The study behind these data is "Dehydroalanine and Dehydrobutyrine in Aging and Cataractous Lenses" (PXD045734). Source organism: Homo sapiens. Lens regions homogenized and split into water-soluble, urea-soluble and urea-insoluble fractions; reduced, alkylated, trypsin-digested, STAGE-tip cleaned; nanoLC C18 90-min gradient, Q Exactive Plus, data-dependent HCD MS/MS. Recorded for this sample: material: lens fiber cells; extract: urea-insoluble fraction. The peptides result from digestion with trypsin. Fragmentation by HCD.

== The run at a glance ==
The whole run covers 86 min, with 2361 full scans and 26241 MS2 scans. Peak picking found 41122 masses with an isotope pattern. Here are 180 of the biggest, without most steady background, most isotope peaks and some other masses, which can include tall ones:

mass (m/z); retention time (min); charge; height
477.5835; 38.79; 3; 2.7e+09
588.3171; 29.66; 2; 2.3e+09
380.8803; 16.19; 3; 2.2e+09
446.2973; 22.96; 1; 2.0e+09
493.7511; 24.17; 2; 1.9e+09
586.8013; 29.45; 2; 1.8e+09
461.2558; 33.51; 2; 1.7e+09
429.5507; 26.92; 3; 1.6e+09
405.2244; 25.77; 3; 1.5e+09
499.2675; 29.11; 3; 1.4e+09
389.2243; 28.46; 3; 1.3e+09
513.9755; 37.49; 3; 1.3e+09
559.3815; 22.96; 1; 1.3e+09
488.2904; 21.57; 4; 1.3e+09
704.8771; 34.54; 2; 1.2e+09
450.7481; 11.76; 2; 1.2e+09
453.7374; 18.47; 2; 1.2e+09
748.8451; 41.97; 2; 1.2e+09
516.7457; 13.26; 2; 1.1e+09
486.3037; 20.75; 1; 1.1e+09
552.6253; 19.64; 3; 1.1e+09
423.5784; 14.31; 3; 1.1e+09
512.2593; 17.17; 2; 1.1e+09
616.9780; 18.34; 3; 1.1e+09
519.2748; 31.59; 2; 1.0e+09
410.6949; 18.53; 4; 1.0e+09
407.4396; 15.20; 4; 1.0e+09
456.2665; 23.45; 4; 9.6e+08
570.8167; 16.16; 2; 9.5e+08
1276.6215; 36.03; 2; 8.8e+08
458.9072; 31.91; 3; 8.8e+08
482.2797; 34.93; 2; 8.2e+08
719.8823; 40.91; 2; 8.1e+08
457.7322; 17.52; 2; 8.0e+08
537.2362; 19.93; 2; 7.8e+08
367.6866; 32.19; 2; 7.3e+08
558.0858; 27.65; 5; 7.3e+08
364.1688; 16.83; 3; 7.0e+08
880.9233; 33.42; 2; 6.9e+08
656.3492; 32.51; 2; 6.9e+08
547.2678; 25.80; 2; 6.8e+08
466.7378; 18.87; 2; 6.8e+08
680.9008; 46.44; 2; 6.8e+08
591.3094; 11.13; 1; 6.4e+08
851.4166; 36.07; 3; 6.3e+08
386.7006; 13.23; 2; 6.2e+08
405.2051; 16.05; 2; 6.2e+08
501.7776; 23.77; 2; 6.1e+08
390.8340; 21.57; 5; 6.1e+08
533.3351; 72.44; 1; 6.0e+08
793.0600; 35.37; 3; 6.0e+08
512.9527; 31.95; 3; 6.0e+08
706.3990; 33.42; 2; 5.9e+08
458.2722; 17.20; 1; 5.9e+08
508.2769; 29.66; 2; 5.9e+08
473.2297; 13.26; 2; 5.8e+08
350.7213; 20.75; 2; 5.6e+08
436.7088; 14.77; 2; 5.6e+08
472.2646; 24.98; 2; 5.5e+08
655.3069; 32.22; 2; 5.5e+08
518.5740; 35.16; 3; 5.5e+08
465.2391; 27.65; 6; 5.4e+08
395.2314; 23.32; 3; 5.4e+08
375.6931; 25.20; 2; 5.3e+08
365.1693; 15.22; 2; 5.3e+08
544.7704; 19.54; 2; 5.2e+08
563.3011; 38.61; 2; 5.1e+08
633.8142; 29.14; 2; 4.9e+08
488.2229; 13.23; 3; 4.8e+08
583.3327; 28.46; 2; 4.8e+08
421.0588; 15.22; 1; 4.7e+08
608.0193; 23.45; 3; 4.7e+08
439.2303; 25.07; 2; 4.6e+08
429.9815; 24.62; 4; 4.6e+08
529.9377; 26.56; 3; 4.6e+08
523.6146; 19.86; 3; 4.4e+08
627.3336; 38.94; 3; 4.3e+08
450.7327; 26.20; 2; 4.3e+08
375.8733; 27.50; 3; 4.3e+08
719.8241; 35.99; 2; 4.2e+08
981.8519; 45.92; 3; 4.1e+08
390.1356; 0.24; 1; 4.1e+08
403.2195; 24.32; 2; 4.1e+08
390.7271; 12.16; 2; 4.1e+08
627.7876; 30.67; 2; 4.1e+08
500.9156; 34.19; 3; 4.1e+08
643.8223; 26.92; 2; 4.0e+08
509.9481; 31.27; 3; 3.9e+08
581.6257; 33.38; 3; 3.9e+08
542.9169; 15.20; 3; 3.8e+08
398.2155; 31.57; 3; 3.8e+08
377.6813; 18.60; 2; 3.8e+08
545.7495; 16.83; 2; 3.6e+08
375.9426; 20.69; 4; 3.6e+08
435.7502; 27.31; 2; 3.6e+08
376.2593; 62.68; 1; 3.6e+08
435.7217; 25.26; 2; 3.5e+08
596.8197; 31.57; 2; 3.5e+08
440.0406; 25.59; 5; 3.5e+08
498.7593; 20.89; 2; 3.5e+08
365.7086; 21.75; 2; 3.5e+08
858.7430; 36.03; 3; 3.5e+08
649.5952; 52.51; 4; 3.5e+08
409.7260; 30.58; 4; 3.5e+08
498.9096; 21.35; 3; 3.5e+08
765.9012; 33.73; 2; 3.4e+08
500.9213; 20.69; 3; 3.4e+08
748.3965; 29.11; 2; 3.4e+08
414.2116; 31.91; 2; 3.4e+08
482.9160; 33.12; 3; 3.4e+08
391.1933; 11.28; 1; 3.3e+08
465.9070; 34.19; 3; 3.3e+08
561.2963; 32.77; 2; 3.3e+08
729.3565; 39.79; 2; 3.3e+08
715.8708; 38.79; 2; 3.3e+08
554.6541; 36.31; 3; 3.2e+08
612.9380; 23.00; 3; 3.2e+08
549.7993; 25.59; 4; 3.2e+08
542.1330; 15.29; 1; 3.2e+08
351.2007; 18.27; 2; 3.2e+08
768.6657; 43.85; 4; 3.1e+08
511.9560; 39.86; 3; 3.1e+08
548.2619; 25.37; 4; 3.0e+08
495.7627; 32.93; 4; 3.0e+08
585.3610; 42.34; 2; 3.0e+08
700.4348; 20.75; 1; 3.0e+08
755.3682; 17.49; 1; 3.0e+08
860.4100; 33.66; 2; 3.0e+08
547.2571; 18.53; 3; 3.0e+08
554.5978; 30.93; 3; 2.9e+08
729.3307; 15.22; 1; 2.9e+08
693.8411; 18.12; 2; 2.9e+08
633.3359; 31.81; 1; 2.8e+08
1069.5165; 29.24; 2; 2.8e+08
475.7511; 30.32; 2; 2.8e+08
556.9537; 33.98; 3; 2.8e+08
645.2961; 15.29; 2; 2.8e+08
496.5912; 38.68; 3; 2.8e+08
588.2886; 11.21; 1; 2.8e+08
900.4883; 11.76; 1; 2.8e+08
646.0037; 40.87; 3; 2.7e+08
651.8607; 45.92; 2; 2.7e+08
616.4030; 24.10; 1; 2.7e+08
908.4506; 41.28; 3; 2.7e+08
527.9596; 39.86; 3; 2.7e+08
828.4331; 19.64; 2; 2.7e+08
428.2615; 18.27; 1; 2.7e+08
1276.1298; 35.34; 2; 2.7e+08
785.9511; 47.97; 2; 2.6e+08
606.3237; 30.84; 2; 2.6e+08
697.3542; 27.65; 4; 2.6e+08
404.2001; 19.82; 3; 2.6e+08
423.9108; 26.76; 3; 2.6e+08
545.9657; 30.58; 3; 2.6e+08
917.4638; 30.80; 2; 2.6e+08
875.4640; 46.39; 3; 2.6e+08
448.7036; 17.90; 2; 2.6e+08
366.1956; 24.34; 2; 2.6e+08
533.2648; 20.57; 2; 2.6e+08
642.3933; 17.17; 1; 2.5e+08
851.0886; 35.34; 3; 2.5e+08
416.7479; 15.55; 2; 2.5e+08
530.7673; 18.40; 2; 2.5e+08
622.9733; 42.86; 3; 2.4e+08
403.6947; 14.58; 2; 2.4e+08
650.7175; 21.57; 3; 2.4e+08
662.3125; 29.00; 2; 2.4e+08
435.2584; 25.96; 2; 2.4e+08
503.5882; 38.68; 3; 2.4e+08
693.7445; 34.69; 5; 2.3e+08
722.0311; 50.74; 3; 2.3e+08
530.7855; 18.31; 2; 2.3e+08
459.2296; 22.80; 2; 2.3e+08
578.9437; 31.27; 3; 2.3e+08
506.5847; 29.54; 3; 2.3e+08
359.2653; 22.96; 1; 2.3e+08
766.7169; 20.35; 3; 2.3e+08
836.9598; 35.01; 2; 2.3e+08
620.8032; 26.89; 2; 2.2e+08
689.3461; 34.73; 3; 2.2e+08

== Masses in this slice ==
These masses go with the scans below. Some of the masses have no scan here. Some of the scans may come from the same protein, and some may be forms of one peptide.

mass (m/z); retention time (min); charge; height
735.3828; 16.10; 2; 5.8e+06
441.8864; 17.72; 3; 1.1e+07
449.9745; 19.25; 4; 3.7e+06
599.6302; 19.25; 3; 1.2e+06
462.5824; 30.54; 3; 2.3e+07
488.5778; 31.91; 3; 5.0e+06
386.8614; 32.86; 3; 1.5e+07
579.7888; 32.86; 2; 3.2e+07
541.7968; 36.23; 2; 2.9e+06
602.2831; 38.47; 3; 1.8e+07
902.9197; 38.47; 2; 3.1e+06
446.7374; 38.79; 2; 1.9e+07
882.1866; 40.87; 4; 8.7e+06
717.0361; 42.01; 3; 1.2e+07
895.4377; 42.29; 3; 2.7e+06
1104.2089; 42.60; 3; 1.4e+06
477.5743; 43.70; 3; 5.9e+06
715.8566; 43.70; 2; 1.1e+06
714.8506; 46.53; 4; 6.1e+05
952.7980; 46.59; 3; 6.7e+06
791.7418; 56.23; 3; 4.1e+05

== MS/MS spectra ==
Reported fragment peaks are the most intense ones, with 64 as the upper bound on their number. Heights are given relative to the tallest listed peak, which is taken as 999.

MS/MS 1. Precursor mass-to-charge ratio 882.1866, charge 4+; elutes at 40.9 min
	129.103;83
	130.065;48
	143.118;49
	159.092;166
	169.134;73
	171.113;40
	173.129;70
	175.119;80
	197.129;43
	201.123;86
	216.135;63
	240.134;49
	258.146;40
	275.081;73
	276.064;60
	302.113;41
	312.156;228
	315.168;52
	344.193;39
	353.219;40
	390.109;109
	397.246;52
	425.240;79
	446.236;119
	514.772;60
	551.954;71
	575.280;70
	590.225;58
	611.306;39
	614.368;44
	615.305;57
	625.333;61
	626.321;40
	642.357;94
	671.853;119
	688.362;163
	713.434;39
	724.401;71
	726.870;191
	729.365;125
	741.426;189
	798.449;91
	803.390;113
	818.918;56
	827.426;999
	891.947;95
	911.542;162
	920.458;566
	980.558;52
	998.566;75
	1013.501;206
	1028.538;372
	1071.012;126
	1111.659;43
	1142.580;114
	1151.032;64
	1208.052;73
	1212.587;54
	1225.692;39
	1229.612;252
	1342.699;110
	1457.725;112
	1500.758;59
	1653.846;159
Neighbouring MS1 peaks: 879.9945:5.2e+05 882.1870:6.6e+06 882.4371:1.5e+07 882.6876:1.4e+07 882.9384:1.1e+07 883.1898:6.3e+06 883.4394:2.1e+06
Peak assignments: 175.119 [y_1+ +R], 446.236 [y_4+ +AAE], 575.280 [y_5+ +E], 688.362 [y_6+ +L], 803.390 [y_7+ +D], 1028.538 [y_9+ +PK], 514.772 [y_9++], 1142.580 [y_10+ +N], 1229.612 [y_11+ +S], 615.305 [y_11++], 1342.699 [y_12+ +I], 671.853 [y_12++], 1457.725 [y_13+ +D], 729.365 [y_13++], 1653.846 [y_15+ +PV], 827.426 [y_15++], 551.954 [y_15+++], 891.947 [y_16++ +E], 920.458 [y_17++ +G], 1013.501 [y_18++ +W], 1071.012 [y_19++ +D], 1151.032 [y_20++ +C(cam)], 1208.052 [y_21++ +N], 216.135 [b_2+ +SK], 344.193 [b_3+ +Q], 642.357 [b_6+ +QGL], 741.426 [b_7+ +V], 798.449 [b_8+ +G], 998.566 [b_10+ +IS], 1111.659 [b_11+ +L], 1225.692 [b_12+ +N], 1500.758 [b_14+ +C(cam)D], 1212.587 [y_11-NH3+], 818.918 [y_15-NH3++], 625.333 [b_6-NH3+], 724.401 [b_7-NH3+], 980.558 [b_10-H2O+], 713.434 [a_7+], 143.118 [GL-CO internal], 169.134 [PV-CO internal], 171.113 [GL internal], 173.129 [IS-CO internal], 197.129 [PV internal], 201.123 [IS internal], 240.134 [GIS-H2O internal], 258.146 [GIS internal], 275.081 [NC(cam) internal], 276.064 [C(cam)D internal], 302.113 [DW internal], 312.156 [PVD internal], 315.168 [SLN internal], 390.109 [NC(cam)D internal], 425.240 [PVDI internal], 159.092 [imm. W]
Possible peptides: {"SKQQGLVGISLNC(cam)DWGEPVDISNPKDLEAAER": 0.99}
Source protein: Lactase-like protein (LCTL, Q6UWM7)

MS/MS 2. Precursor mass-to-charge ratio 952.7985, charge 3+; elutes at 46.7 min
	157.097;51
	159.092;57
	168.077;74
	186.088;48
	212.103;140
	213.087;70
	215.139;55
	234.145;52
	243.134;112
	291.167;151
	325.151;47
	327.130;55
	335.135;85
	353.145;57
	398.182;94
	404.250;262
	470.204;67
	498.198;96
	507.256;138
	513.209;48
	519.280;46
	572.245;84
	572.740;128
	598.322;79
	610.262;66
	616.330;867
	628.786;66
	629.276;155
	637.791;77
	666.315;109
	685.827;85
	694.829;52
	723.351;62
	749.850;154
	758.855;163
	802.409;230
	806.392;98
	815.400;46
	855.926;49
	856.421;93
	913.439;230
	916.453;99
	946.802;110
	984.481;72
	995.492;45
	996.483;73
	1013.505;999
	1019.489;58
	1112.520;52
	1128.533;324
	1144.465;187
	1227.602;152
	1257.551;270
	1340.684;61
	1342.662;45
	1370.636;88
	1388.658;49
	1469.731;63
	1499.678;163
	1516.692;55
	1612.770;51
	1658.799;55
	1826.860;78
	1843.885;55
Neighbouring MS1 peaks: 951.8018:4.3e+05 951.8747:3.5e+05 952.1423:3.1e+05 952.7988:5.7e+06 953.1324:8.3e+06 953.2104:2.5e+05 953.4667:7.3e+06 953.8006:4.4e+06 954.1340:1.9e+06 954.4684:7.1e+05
Peak assignments: 234.145 [y_2+ +SK], 291.167 [y_3+ +G], 404.250 [y_4+ +L], 519.280 [y_5+ +D], 616.330 [y_6+ +P], 802.409 [y_7+ +W], 916.453 [y_8+ +N], 1013.505 [y_9+ +P], 507.256 [y_9++], 1128.533 [y_10+ +D], 1227.602 [y_11+ +V], 1340.684 [y_12+ +L], 1469.731 [y_13+ +E], 186.088 [b_2+ +QG], 637.791 [b_11++], 1516.692 [b_13+ +IE], 758.855 [b_13++], 815.400 [b_14++ +L], 1843.885 [b_16+ +VD], 598.322 [y_6-H2O+], 995.492 [y_9-H2O+], 996.483 [y_9-NH3+], 168.077 [b_2-H2O+], 353.145 [b_4-NH3+], 1144.465 [b_10-NH3+], 572.245 [b_10-H2O++], 572.740 [b_10-NH3++], 1257.551 [b_11-NH3+], 628.786 [b_11-H2O++], 629.276 [b_11-NH3++], 1370.636 [b_12-NH3+], 685.827 [b_12-NH3++], 1499.678 [b_13-NH3+], 749.850 [b_13-H2O++], 1612.770 [b_14-NH3+], 806.392 [b_14-H2O++], 855.926 [b_15-H2O++], 856.421 [b_15-NH3++], 1826.860 [b_16-NH3+], 913.439 [b_16-H2O++], 1112.520 [b_19-NH3++], 946.802 [p-H2O+++], 212.103 [PN internal], 213.087 [DP internal], 215.139 [IE-CO internal], 243.134 [IE internal], 327.130 [DPN internal], 398.182 [PNW internal], 513.209 [DPNW internal], 610.262 [PNWPD internal], 723.351 [PNWPDL internal], 159.092 [imm. W]
Possible peptides: {"QGPSYQNDRDLIELVDPNWPDLGSK": 0.99}
Source protein: Lactase-like protein (LCTL, Q6UWM7)

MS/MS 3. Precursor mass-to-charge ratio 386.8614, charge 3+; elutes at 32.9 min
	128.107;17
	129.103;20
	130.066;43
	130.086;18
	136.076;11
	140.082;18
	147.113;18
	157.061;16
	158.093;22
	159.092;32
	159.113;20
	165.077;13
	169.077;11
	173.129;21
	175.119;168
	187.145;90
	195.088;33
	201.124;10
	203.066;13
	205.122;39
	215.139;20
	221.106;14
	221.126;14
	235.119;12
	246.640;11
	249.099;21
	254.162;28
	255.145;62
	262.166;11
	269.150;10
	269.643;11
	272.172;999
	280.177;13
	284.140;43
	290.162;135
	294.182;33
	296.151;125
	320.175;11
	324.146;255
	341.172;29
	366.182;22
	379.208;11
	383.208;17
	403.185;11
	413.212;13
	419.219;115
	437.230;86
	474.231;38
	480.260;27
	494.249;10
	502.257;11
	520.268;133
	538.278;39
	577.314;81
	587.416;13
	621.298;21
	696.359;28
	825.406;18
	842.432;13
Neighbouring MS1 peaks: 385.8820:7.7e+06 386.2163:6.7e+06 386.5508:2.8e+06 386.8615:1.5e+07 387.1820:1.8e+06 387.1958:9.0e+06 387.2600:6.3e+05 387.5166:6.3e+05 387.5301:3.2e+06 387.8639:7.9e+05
Peak assignments: 175.119 [y_1+ +R], 272.172 [y_2+ +P], 474.231 [y_4+ +SD], 621.298 [y_5+ +F], 324.146 [b_2+ +HW], 437.230 [b_3+ +I], 538.278 [b_4+ +T], 269.643 [b_4++], 158.093 [y_1-NH3+], 254.162 [y_2-H2O+], 255.145 [y_2-NH3+], 502.257 [y_8-H2O++], 419.219 [b_3-H2O+], 520.268 [b_4-H2O+], 296.151 [a_2+], 187.145 [IT-CO internal], 203.066 [SD internal], 215.139 [IT internal], 159.092 [imm. W]
Possible peptides: {"HWITFSDPR": 0.99}
Source protein: Lactase-like protein (LCTL, Q6UWM7)

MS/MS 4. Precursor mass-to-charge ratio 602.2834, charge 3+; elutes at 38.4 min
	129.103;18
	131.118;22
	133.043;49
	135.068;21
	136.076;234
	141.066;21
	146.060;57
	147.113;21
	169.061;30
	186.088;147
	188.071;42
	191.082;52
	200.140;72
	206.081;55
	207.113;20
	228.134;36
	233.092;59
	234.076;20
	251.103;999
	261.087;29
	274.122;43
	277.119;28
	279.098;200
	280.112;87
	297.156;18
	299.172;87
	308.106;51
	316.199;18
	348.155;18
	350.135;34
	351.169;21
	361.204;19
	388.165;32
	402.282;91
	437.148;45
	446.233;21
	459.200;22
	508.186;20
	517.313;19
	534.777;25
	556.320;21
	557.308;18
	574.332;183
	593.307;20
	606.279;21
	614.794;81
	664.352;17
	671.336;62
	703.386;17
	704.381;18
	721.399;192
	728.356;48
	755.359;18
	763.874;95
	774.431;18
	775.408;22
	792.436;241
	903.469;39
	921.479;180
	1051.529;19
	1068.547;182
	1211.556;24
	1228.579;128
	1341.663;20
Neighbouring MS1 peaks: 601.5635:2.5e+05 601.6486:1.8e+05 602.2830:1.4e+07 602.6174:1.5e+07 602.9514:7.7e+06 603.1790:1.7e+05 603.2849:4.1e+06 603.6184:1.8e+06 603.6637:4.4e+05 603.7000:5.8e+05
Peak assignments: 147.113 [y_1+ +K], 402.282 [y_3+ +RV], 517.313 [y_4+ +D], 574.332 [y_5+ +G], 721.399 [y_6+ +F], 361.204 [y_6++], 792.436 [y_7+ +A], 921.479 [y_8+ +E], 1068.547 [y_9+ +F], 534.777 [y_9++], 1228.579 [y_10+ +C(cam)], 614.794 [y_10++], 1341.663 [y_11+ +L], 671.336 [y_11++], 728.356 [y_12++ +N], 763.874 [y_13++ +A], 279.098 [b_2+ +DY], 350.135 [b_3+ +A], 129.103 [y_1-H2O+], 556.320 [y_5-H2O+], 557.308 [y_5-NH3+], 703.386 [y_6-H2O+], 774.431 [y_7-H2O+], 775.408 [y_7-NH3+], 903.469 [y_8-H2O+], 1051.529 [y_9-NH3+], 1211.556 [y_10-NH3+], 606.279 [y_10-NH3++], 755.359 [y_13-NH3++], 261.087 [b_2-H2O+], 251.103 [a_2+], 186.088 [AN internal], 200.140 [NL-CO internal], 228.134 [NL internal], 274.122 [LC(cam) internal], 277.119 [FE internal], 280.112 [C(cam)F-CO internal], 299.172 [ANL internal], 308.106 [C(cam)F internal], 348.155 [FEA internal], 388.165 [NLC(cam) internal], 437.148 [C(cam)FE internal], 459.200 [ANLC(cam) internal], 508.186 [C(cam)FEA internal], 133.043 [imm. C(cam)], 136.076 [imm. Y]
Possible peptides: {"DYANLC(cam)FEAFGDRVK": 0.99}
Source protein: Lactase-like protein (LCTL, Q6UWM7)

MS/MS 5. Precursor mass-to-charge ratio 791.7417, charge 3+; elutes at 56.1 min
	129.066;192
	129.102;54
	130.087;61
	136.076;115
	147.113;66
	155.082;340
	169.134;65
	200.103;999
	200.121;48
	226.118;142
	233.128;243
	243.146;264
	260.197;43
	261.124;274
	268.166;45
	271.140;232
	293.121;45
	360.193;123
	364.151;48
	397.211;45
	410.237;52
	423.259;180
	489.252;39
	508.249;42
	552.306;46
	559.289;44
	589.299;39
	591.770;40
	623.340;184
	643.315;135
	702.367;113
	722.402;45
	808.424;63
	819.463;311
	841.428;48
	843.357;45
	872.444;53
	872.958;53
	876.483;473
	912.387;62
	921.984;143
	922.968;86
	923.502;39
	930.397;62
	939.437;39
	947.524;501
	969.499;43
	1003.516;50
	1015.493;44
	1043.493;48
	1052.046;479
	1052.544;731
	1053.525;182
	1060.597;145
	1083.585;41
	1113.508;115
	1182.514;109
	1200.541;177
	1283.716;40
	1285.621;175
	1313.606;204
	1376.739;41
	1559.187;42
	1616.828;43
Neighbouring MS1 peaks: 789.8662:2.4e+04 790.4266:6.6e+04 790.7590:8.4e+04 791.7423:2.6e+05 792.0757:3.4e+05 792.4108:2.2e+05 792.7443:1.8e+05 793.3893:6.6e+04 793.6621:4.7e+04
Peak assignments: 147.113 [y_1+ +K], 260.197 [y_2+ +L], 423.259 [y_3+ +Y], 552.306 [y_4+ +E], 623.340 [y_5+ +A], 722.402 [y_6+ +V], 819.463 [y_7+ +P], 410.237 [y_7++], 876.483 [y_8+ +G], 947.524 [y_9+ +A], 1060.597 [y_10+ +L], 808.424 [y_15++], 872.444 [y_16++ +Q], 921.984 [y_17++ +V], 1003.516 [y_18++ +Y], 1052.046 [y_19++ +P], 129.066 [b_2+ +AG], 200.103 [b_3+ +A], 271.140 [b_4+ +A], 1113.508 [b_11+], 1200.541 [b_12+ +S], 1313.606 [b_13+ +L], 129.102 [y_1-H2O+], 130.087 [y_1-NH3+], 1182.514 [b_12-H2O+], 243.146 [a_4+], 1285.621 [a_13+], 155.082 [GP internal], 226.118 [AGP internal], 233.128 [PY-CO internal], 261.124 [PY internal], 268.166 [PVA internal], 360.193 [PYV internal], 364.151 [AEY internal], 397.211 [PVAE internal], 559.289 [PYVQA internal], 136.076 [imm. Y], 1052.544 [y_19++ M+1]
Possible peptides: {"AGAAPYVQAFDSLLAGPVAEYLK plus a sodium ion in place of a proton (+21.982 Da), site not determined": 0.90}
Source protein: Adenylyl cyclase-associated protein 1 (CAP1, Q01518)

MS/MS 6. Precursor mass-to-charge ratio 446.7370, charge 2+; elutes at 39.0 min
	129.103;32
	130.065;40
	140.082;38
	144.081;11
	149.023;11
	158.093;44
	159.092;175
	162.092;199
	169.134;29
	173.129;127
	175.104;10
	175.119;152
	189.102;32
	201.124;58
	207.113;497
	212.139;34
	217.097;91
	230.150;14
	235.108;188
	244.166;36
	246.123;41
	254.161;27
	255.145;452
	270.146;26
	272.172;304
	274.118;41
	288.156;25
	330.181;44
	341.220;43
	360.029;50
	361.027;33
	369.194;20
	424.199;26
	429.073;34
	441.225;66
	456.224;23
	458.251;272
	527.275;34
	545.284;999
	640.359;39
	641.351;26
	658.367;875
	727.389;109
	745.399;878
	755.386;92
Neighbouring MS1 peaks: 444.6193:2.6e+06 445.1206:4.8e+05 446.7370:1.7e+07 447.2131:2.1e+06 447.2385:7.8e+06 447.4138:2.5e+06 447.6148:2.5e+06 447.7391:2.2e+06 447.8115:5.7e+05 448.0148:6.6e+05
Peak assignments: 175.119 [y_1+ +R], 272.172 [y_2+ +P], 458.251 [y_3+ +W], 545.284 [y_4+ +S], 658.367 [y_5+ +L], 745.399 [y_6+ +S], 235.108 [b_2+ +FS], 158.093 [y_1-NH3+], 254.161 [y_2-H2O+], 255.145 [y_2-NH3+], 441.225 [y_3-NH3+], 527.275 [y_4-H2O+], 640.359 [y_5-H2O+], 727.389 [y_6-H2O+], 217.097 [b_2-H2O+], 330.181 [b_3-H2O+], 207.113 [a_2+], 173.129 [SL-CO internal], 201.124 [SL internal], 246.123 [SW-CO internal], 270.146 [SLS-H2O internal], 274.118 [SW internal], 288.156 [SLS internal], 159.092 [imm. W]
Possible peptides: {"FSLSWPR": 0.99}
Source protein: Lactase-like protein (LCTL, Q6UWM7) (or a close relative)

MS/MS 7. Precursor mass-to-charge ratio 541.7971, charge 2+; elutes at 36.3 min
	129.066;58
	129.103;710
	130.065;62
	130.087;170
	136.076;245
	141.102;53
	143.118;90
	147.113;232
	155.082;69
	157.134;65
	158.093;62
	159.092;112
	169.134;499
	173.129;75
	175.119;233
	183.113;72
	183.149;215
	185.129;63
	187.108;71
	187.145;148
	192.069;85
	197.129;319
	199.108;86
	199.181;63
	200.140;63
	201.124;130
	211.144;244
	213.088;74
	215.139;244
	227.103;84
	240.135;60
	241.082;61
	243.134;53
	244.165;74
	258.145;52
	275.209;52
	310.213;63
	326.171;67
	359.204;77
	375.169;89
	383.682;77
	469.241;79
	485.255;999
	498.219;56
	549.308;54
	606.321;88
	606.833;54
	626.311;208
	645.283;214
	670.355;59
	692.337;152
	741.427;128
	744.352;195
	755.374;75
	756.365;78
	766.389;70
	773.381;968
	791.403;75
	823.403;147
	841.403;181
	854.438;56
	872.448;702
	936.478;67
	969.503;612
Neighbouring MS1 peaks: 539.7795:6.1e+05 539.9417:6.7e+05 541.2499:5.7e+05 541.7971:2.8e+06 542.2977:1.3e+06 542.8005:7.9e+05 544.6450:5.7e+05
Peak assignments: 147.113 [y_1+ +K], 626.311 [y_5+], 773.381 [y_6+ +F], 872.448 [y_7+ +V], 969.503 [y_8+ +P], 485.255 [y_8++], 211.144 [b_2+ +LP], 310.213 [b_3+ +V], 936.478 [b_8+], 129.103 [y_1-H2O+], 130.087 [y_1-NH3+], 755.374 [y_6-H2O+], 854.438 [y_7-H2O+], 183.149 [a_2+], 169.134 [PV-CO internal], 173.129 [SL-CO internal], 183.113 [SL-H2O internal], 197.129 [PV internal], 201.124 [SL internal]
Possible peptides: {"LPVFSLQEK with a sodium ion in place of a proton (+21.982 Da); the site is not settled": 0.90}
Source protein: Lactase-like protein (LCTL, Q6UWM7)

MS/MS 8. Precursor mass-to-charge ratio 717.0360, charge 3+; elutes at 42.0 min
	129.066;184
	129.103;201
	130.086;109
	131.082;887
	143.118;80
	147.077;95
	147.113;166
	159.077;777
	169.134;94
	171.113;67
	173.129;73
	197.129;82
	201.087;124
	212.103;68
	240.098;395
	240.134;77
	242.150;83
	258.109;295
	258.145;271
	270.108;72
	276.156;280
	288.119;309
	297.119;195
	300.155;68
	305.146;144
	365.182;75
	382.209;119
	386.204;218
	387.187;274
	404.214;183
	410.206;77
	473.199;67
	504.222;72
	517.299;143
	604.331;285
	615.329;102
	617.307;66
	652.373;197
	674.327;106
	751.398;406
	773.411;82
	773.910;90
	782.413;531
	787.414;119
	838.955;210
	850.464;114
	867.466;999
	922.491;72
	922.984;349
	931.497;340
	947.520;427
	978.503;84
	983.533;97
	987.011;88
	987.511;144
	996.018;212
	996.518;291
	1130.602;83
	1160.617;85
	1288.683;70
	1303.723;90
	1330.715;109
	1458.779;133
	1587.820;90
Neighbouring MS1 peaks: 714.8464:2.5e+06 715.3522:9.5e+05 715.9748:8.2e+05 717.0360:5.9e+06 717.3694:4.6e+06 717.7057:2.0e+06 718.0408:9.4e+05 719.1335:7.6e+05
Peak assignments: 147.113 [y_1+ +K], 276.156 [y_2+ +E], 404.214 [y_3+ +Q], 517.299 [y_4+ +L], 604.331 [y_5+ +S], 751.398 [y_6+ +F], 850.464 [y_7+ +V], 947.520 [y_8+ +P], 652.373 [y_11++ +SRL], 782.413 [y_13++ +EM], 838.955 [y_14++ +L], 867.466 [y_15++ +G], 931.497 [y_16++ +Q], 996.018 [y_17++ +E], 159.077 [b_2+ +SA], 288.119 [b_3+ +E], 473.199 [b_5+ +QG], 129.103 [y_1-H2O+], 130.086 [y_1-NH3+], 258.145 [y_2-H2O+], 386.204 [y_3-H2O+], 387.187 [y_3-NH3+], 773.411 [y_13-H2O++], 922.491 [y_16-H2O++], 922.984 [y_16-NH3++], 987.011 [y_17-H2O++], 987.511 [y_17-NH3++], 270.108 [b_3-H2O+], 131.082 [a_2+], 143.118 [GL-CO internal], 169.134 [PV-CO internal], 171.113 [GL internal], 197.129 [PV internal], 201.087 [AE internal], 240.098 [EQ-H2O internal], 242.150 [LQ internal], 258.109 [EQ internal], 300.155 [GLE internal], 504.222 [EMSR internal], 773.910 [y_13-H2O++ M+1], 996.518 [y_17++ M+1]
Possible peptides: {"SAEQGLEMSRLPVFSLQEK": 0.99}
Source protein: Lactase-like protein (LCTL, Q6UWM7)

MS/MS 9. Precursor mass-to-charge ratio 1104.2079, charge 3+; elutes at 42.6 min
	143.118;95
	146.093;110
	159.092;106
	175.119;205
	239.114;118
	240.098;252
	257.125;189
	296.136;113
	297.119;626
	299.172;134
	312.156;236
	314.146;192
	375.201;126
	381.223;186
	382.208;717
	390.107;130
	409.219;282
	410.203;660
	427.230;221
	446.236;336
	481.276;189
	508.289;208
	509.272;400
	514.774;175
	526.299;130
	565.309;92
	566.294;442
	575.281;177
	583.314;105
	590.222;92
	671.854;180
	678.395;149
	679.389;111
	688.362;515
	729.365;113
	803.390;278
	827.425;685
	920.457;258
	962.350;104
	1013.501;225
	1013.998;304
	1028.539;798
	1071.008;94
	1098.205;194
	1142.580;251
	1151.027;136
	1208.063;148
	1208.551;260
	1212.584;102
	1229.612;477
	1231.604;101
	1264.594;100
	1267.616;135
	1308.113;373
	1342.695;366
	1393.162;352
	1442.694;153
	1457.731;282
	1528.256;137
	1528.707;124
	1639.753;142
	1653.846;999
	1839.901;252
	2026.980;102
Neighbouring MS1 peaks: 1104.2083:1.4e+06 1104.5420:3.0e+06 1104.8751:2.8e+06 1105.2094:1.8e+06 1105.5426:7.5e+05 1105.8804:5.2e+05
Relative to scan 1, this peptide measures about 215.12 Da lighter. The peaks in common include scan 1's y_13+, y_13++, y_15+, y_15++, y_17++, y_18++, y_19++ and y_20++. Shifted by that mass: that scan's b_6+ to 427.230 (b_4+ here), b_7+ to 526.299 (b_5+ here).
Peak assignments: 175.119 [y_1+ +R], 375.201 [y_3+ +AE], 446.236 [y_4+ +A], 575.281 [y_5+ +E], 688.362 [y_6+ +L], 803.390 [y_7+ +D], 1028.539 [y_9+ +PK], 514.774 [y_9++], 1142.580 [y_10+ +N], 1229.612 [y_11+ +S], 1342.695 [y_12+ +I], 671.854 [y_12++], 1457.731 [y_13+ +D], 729.365 [y_13++], 1653.846 [y_15+ +PV], 827.425 [y_15++], 1839.901 [y_17+ +GE], 920.457 [y_17++], 1013.501 [y_18++ +W], 1071.008 [y_19++ +D], 1151.027 [y_20++ +C(cam)], 1264.594 [y_22++ +LN], 1308.113 [y_23++ +S], 1393.162 [y_25++ +GI], 1442.694 [y_26++ +V], 257.125 [b_2+ +QQ], 314.146 [b_3+ +G], 427.230 [b_4+ +L], 526.299 [b_5+ +V], 583.314 [b_6+ +G], 1528.707 [b_14+], 1212.584 [y_11-NH3+], 239.114 [b_2-H2O+], 240.098 [b_2-NH3+], 296.136 [b_3-H2O+], 297.119 [b_3-NH3+], 409.219 [b_4-H2O+], 410.203 [b_4-NH3+], 508.289 [b_5-H2O+], 509.272 [b_5-NH3+], 565.309 [b_6-H2O+], 566.294 [b_6-NH3+], 678.395 [b_7-H2O+], 1267.616 [b_12-H2O+], 1639.753 [b_15-H2O+], 1098.205 [p-H2O+++], 299.172 [QGL internal], 312.156 [PVD internal], 390.107 [NC(cam)D internal], 159.092 [imm. W], 1013.998 [y_18++ M+1]
Possible peptides: {"QQGLVGISLNC(cam)DWGEPVDISNPKDLEAAER": 0.99}
Source protein: Lactase-like protein (LCTL, Q6UWM7)

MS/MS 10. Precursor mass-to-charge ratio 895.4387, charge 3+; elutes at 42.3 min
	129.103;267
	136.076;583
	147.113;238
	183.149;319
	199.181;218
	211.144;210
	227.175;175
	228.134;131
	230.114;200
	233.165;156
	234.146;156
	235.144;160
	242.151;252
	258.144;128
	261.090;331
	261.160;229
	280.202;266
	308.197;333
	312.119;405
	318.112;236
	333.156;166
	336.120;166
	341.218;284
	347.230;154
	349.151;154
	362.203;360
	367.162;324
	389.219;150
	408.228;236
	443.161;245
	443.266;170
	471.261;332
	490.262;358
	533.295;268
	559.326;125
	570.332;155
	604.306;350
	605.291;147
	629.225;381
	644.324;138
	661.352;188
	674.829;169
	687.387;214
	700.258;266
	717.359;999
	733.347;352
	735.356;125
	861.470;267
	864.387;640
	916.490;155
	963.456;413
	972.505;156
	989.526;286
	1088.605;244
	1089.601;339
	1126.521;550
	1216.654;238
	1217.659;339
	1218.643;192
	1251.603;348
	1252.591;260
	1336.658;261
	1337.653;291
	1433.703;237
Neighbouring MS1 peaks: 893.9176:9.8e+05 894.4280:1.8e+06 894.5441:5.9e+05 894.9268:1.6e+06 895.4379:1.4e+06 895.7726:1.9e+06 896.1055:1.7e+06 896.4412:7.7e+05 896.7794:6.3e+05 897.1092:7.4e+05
Peak assignments: 147.113 [y_1+ +K], 362.203 [y_3+ +SQ], 490.262 [y_5+ +GA], 604.306 [y_6+ +N], 733.347 [y_7+ +E], 864.387 [y_8+ +M], 963.456 [y_9+ +V], 1126.521 [y_10+ +Y], 1336.658 [y_12+ +PI], 1433.703 [y_13+ +P], 717.359 [y_13++], 227.175 [b_2+ +LL], 341.218 [b_3+ +N], 559.326 [b_5+ +FA], 687.387 [b_6+ +Q], 916.490 [b_8+ +TQ], 1251.603 [b_11+ +YGD], 129.103 [y_1-H2O+], 258.144 [y_2-NH3+], 471.261 [b_4-NH3+], 199.181 [a_2+], 183.149 [PI-CO internal], 211.144 [PI internal], 228.134 [LN internal], 230.114 [QT internal], 261.090 [ME internal], 308.197 [PPI internal], 333.156 [NFA internal], 336.120 [YGD internal], 349.151 [QYG internal], 367.162 [GDPP internal], 570.332 [PPIYV internal], 136.076 [imm. Y], 1337.653 [y_12+ M+1]
Possible peptides: {"LLNFAQTQYGDPPIYVMENGASQK": 0.99}
Source protein: Lactase-like protein (LCTL, Q6UWM7)

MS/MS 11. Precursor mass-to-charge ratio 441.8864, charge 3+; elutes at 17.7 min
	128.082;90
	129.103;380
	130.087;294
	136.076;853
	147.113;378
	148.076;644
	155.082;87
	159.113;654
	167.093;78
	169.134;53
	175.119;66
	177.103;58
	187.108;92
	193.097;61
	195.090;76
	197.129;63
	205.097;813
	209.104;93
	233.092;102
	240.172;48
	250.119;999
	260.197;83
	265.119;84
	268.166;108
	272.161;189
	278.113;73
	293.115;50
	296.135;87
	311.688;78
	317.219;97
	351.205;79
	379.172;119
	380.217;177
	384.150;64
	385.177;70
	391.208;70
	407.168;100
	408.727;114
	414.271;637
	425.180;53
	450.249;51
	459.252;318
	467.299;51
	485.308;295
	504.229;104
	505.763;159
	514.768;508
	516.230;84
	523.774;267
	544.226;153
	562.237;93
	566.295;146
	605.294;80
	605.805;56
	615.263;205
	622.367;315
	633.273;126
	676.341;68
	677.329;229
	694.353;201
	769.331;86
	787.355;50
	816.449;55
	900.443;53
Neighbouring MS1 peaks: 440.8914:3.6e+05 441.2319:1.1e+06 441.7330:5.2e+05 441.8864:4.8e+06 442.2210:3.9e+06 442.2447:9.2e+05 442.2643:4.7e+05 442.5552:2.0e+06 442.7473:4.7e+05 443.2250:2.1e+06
Peak assignments: 147.113 [y_1+ +K], 260.197 [y_2+ +L], 317.219 [y_3+ +G], 159.113 [y_3++], 414.271 [y_4+ +P], 485.308 [y_5+ +A], 622.367 [y_6+ +H], 311.688 [y_6++], 380.217 [y_7++ +H], 816.449 [y_8+ +G], 408.727 [y_8++], 459.252 [y_9++ +T], 523.774 [y_10++ +E], 278.113 [b_2+ +(cam)-GY], 129.103 [y_1-H2O+], 130.087 [y_1-NH3+], 450.249 [y_9-H2O++], 514.768 [y_10-H2O++], 250.119 [a_2+], 155.082 [PG internal], 167.093 [GH-CO internal], 195.090 [GH internal], 209.104 [HA internal], 265.119 [YE-CO internal], 268.166 [PGL internal], 293.115 [YE internal], 296.135 [TGH internal], 425.180 [ETGH internal], 136.076 [imm. Y]
Possible peptides: {"(cam)-GYETGHHAPGLK": 0.70}
Source protein: Lactase-like protein (LCTL, Q6UWM7), if the peptide is right

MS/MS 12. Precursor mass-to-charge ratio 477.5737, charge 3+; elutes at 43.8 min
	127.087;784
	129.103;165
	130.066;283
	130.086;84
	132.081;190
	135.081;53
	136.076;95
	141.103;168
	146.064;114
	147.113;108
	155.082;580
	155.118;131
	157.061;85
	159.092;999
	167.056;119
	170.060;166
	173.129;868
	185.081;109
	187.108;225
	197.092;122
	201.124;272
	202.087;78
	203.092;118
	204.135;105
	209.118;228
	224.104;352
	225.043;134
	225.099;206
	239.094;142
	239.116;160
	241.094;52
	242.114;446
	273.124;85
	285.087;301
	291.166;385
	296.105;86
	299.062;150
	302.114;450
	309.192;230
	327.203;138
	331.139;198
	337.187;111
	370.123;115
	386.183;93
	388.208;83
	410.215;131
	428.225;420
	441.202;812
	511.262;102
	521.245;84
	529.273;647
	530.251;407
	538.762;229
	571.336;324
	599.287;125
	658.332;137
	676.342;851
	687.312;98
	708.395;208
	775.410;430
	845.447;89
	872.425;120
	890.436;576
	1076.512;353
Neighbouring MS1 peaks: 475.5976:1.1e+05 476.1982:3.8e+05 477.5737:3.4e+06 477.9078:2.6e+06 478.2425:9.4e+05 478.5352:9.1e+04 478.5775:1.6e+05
Peak assignments: 147.113 [y_1+ +K], 204.135 [y_2+ +G], 291.166 [y_3+ +S], 428.225 [y_4+ +H], 529.273 [y_5+ +T], 676.342 [y_6+ +F], 775.410 [y_7+ +V], 388.208 [y_7++], 890.436 [y_8+ +D], 1076.512 [y_9+ +W], 538.762 [y_9++], 155.082 [b_2+ +GP], 242.114 [b_3+ +S], 129.103 [y_1-H2O+], 130.086 [y_1-NH3+], 187.108 [y_2-NH3+], 410.215 [y_4-H2O+], 511.262 [y_5-H2O+], 658.332 [y_6-H2O+], 872.425 [y_8-H2O+], 530.251 [y_9-NH3++], 224.104 [b_3-H2O+], 337.187 [b_4-H2O+], 127.087 [a_2+], 173.129 [SI-CO internal], 201.124 [SI internal], 225.099 [HS internal], 239.116 [TH internal], 302.114 [WD internal], 386.183 [FTH internal], 599.287 [PSIWD internal], 159.092 [imm. W]
Possible peptides: {"GPSIWDVFTHSGK": 0.99}
Source protein: Lactase-like protein (LCTL, Q6UWM7)

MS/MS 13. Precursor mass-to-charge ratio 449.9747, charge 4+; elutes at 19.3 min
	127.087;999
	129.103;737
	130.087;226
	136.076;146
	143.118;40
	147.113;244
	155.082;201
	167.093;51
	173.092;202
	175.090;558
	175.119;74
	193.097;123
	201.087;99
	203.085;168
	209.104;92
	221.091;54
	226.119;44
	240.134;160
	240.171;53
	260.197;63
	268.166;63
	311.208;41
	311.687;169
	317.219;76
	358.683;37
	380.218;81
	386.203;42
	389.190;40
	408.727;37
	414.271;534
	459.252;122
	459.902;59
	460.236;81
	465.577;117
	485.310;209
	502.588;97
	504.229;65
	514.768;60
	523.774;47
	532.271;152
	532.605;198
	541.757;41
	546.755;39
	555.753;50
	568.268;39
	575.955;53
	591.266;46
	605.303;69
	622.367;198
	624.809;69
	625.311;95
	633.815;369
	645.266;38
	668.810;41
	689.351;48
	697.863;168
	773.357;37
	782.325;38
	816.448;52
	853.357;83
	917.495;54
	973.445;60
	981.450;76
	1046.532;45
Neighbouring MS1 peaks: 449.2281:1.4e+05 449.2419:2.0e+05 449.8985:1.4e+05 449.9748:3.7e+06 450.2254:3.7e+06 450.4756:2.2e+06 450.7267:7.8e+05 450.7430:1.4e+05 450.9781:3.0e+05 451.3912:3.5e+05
Peak assignments: 147.113 [y_1+ +K], 260.197 [y_2+ +L], 317.219 [y_3+ +G], 414.271 [y_4+ +P], 485.310 [y_5+ +A], 622.367 [y_6+ +H], 311.687 [y_6++], 380.218 [y_7++ +H], 816.448 [y_8+ +G], 408.727 [y_8++], 917.495 [y_9+ +T], 459.252 [y_9++], 1046.532 [y_10+ +E], 523.774 [y_10++], 605.303 [y_11++ +Y], 633.815 [y_12++ +G], 697.863 [y_13++ +K], 465.577 [y_13+++], 532.271 [y_15+++ +AE], 575.955 [y_16+++ +M], 203.085 [b_2+ +AM], 129.103 [y_1-H2O+], 130.087 [y_1-NH3+], 514.768 [y_10-H2O++], 624.809 [y_12-H2O++], 689.351 [y_13-NH3++], 175.090 [a_2+], 127.087 [PG-CO internal], 155.082 [PG internal], 173.092 [AE-CO internal], 193.097 [GY-CO internal], 201.087 [AE internal], 209.104 [HA internal], 221.091 [GY internal], 226.119 [APG internal], 268.166 [PGL internal], 386.203 [AEKG internal], 136.076 [imm. Y], 532.605 [y_15+++ M+1], 625.311 [y_12-H2O++ M+1]
Possible peptides: {"AMAEKGYETGHHAPGLK": 0.99}
Source protein: Lactase-like protein (LCTL, Q6UWM7)

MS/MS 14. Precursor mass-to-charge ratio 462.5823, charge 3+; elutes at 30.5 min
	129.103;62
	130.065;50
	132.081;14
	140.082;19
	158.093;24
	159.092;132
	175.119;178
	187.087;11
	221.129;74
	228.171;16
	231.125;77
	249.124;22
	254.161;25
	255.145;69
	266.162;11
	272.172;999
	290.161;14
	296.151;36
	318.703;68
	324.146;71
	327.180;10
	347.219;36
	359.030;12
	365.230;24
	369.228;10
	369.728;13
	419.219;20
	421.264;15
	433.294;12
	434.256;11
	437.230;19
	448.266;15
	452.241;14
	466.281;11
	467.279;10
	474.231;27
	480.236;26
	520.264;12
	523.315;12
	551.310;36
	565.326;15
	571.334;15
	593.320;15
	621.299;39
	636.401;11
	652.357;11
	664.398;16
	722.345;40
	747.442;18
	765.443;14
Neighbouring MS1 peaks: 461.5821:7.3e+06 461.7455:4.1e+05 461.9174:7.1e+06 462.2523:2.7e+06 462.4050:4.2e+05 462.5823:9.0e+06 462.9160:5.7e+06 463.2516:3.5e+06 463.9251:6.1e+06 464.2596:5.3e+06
Against scan 3, the neutral mass is about 227.16 Da heavier. The peaks in common include scan 3's y_1+, y_2+, y_4+ and y_5+. Moved by the same mass: that scan's b_2+ to 551.310 (b_4+ here), b_3+ to 664.398 (b_5+ here), b_4+ to 765.443 (b_6+ here).
Peak assignments: 175.119 [y_1+ +R], 272.172 [y_2+ +P], 474.231 [y_4+ +SD], 621.299 [y_5+ +F], 722.345 [y_6+ +T], 228.171 [b_2+ +VK], 365.230 [b_3+ +H], 551.310 [b_4+ +W], 664.398 [b_5+ +I], 765.443 [b_6+ +T], 158.093 [y_1-NH3+], 254.161 [y_2-H2O+], 255.145 [y_2-NH3+], 347.219 [b_3-H2O+], 523.315 [a_4+], 636.401 [a_5+], 221.129 [TF-CO internal], 249.124 [TF internal], 266.162 [KH internal], 296.151 [HW-CO internal], 324.146 [HW internal], 437.230 [HWI internal], 452.241 [KHW internal], 565.326 [KHWI internal], 159.092 [imm. W]
Possible peptides: {"VKHWITFSDPR": 0.99}
Source protein: Lactase-like protein (LCTL, Q6UWM7)

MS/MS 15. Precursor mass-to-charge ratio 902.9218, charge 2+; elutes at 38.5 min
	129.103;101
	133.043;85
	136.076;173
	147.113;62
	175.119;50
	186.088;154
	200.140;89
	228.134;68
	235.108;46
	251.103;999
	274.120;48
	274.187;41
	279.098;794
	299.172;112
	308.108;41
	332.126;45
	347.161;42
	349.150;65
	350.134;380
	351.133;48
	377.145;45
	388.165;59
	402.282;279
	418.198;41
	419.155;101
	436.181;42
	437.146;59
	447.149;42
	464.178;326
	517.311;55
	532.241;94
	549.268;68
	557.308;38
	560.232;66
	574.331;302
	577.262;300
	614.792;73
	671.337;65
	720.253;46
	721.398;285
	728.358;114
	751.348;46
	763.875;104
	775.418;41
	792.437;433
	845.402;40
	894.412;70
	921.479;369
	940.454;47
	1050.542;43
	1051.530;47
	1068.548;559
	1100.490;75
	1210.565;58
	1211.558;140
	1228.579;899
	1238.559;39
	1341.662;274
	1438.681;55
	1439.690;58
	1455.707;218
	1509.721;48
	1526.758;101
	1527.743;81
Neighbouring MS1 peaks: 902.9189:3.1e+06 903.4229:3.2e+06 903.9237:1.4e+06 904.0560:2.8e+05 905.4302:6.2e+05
The same neutral mass as scan 4, in a different charge state and at about the same time. The peaks in common include that scan's y_8+, y_9+, y_10+, y_10++, y_11+, y_11++, y_12++ and y_13++.
Peak assignments: 147.113 [y_1+ +K], 402.282 [y_3+ +RV], 517.311 [y_4+ +D], 574.331 [y_5+ +G], 721.398 [y_6+ +F], 792.437 [y_7+ +A], 921.479 [y_8+ +E], 1068.548 [y_9+ +F], 1228.579 [y_10+ +C(cam)], 614.792 [y_10++], 1341.662 [y_11+ +L], 671.337 [y_11++], 1455.707 [y_12+ +N], 728.358 [y_12++], 763.875 [y_13++ +A], 845.402 [y_14++ +Y], 279.098 [b_2+ +DY], 350.134 [b_3+ +A], 464.178 [b_4+ +N], 577.262 [b_5+ +L], 129.103 [y_1-H2O+], 557.308 [y_5-NH3+], 775.418 [y_7-NH3+], 1050.542 [y_9-H2O+], 1051.530 [y_9-NH3+], 1210.565 [y_10-H2O+], 1211.558 [y_10-NH3+], 1438.681 [y_12-NH3+], 1509.721 [y_13-NH3+], 332.126 [b_3-H2O+], 447.149 [b_4-NH3+], 560.232 [b_5-NH3+], 251.103 [a_2+], 436.181 [a_4+], 549.268 [a_5+], 894.412 [p-NH3++], 186.088 [AN internal], 200.140 [NL-CO internal], 228.134 [NL internal], 235.108 [YA internal], 274.120 [LC(cam) internal], 299.172 [ANL internal], 308.108 [C(cam)F internal], 349.150 [YAN internal], 388.165 [NLC(cam) internal], 437.146 [C(cam)FE internal], 133.043 [imm. C(cam)], 136.076 [imm. Y], 1439.690 [y_12-NH3+ M+1]
Possible peptides: {"DYANLC(cam)FEAFGDRVK": 0.99}
Source protein: Lactase-like protein (LCTL, Q6UWM7)

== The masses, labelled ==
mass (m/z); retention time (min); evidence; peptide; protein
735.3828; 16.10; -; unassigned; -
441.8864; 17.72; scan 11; (cam)-GYETGHHAPGLK (uncertain); LCTL, if the peptide is right
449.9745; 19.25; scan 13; AMAEKGYETGHHAPGLK; LCTL
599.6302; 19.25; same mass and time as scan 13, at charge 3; AMAEKGYETGHHAPGLK; LCTL
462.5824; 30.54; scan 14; VKHWITFSDPR; LCTL
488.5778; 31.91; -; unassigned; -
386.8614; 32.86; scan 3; HWITFSDPR; LCTL
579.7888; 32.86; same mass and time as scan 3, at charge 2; HWITFSDPR; LCTL
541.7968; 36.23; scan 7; LPVFSLQEK, carrying a sodium ion in place of a proton (+21.982 Da) at an undetermined site; LCTL
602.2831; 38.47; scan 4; DYANLC(cam)FEAFGDRVK; LCTL
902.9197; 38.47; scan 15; DYANLC(cam)FEAFGDRVK; LCTL
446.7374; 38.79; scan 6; FSLSWPR; LCTL (or a close relative)
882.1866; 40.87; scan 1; SKQQGLVGISLNC(cam)DWGEPVDISNPKDLEAAER; LCTL
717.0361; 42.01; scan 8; SAEQGLEMSRLPVFSLQEK; LCTL
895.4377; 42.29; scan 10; LLNFAQTQYGDPPIYVMENGASQK; LCTL
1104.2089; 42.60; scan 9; QQGLVGISLNC(cam)DWGEPVDISNPKDLEAAER; LCTL
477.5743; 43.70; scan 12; GPSIWDVFTHSGK; LCTL
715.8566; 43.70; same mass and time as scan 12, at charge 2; GPSIWDVFTHSGK; LCTL
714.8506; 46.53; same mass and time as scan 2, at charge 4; QGPSYQNDRDLIELVDPNWPDLGSK; LCTL
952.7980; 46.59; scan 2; QGPSYQNDRDLIELVDPNWPDLGSK; LCTL
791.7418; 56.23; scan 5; AGAAPYVQAFDSLLAGPVAEYLK plus a sodium ion in place of a proton (+21.982 Da), site not determined; CAP1

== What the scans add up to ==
- Scans 1, 2, 3, 4, 6, 7, 8, 9, 10, 12, 13, 14 and 15: 12 peptides of Lactase-like protein (LCTL, Q6UWM7). These scans cover residues 62-74, 110-116, 180-220, 250-281, 311-329, 358-382 and 394-417 of its 567 residues. 1 of the peptides could also come from a close relative. Scan 11 may belong here too.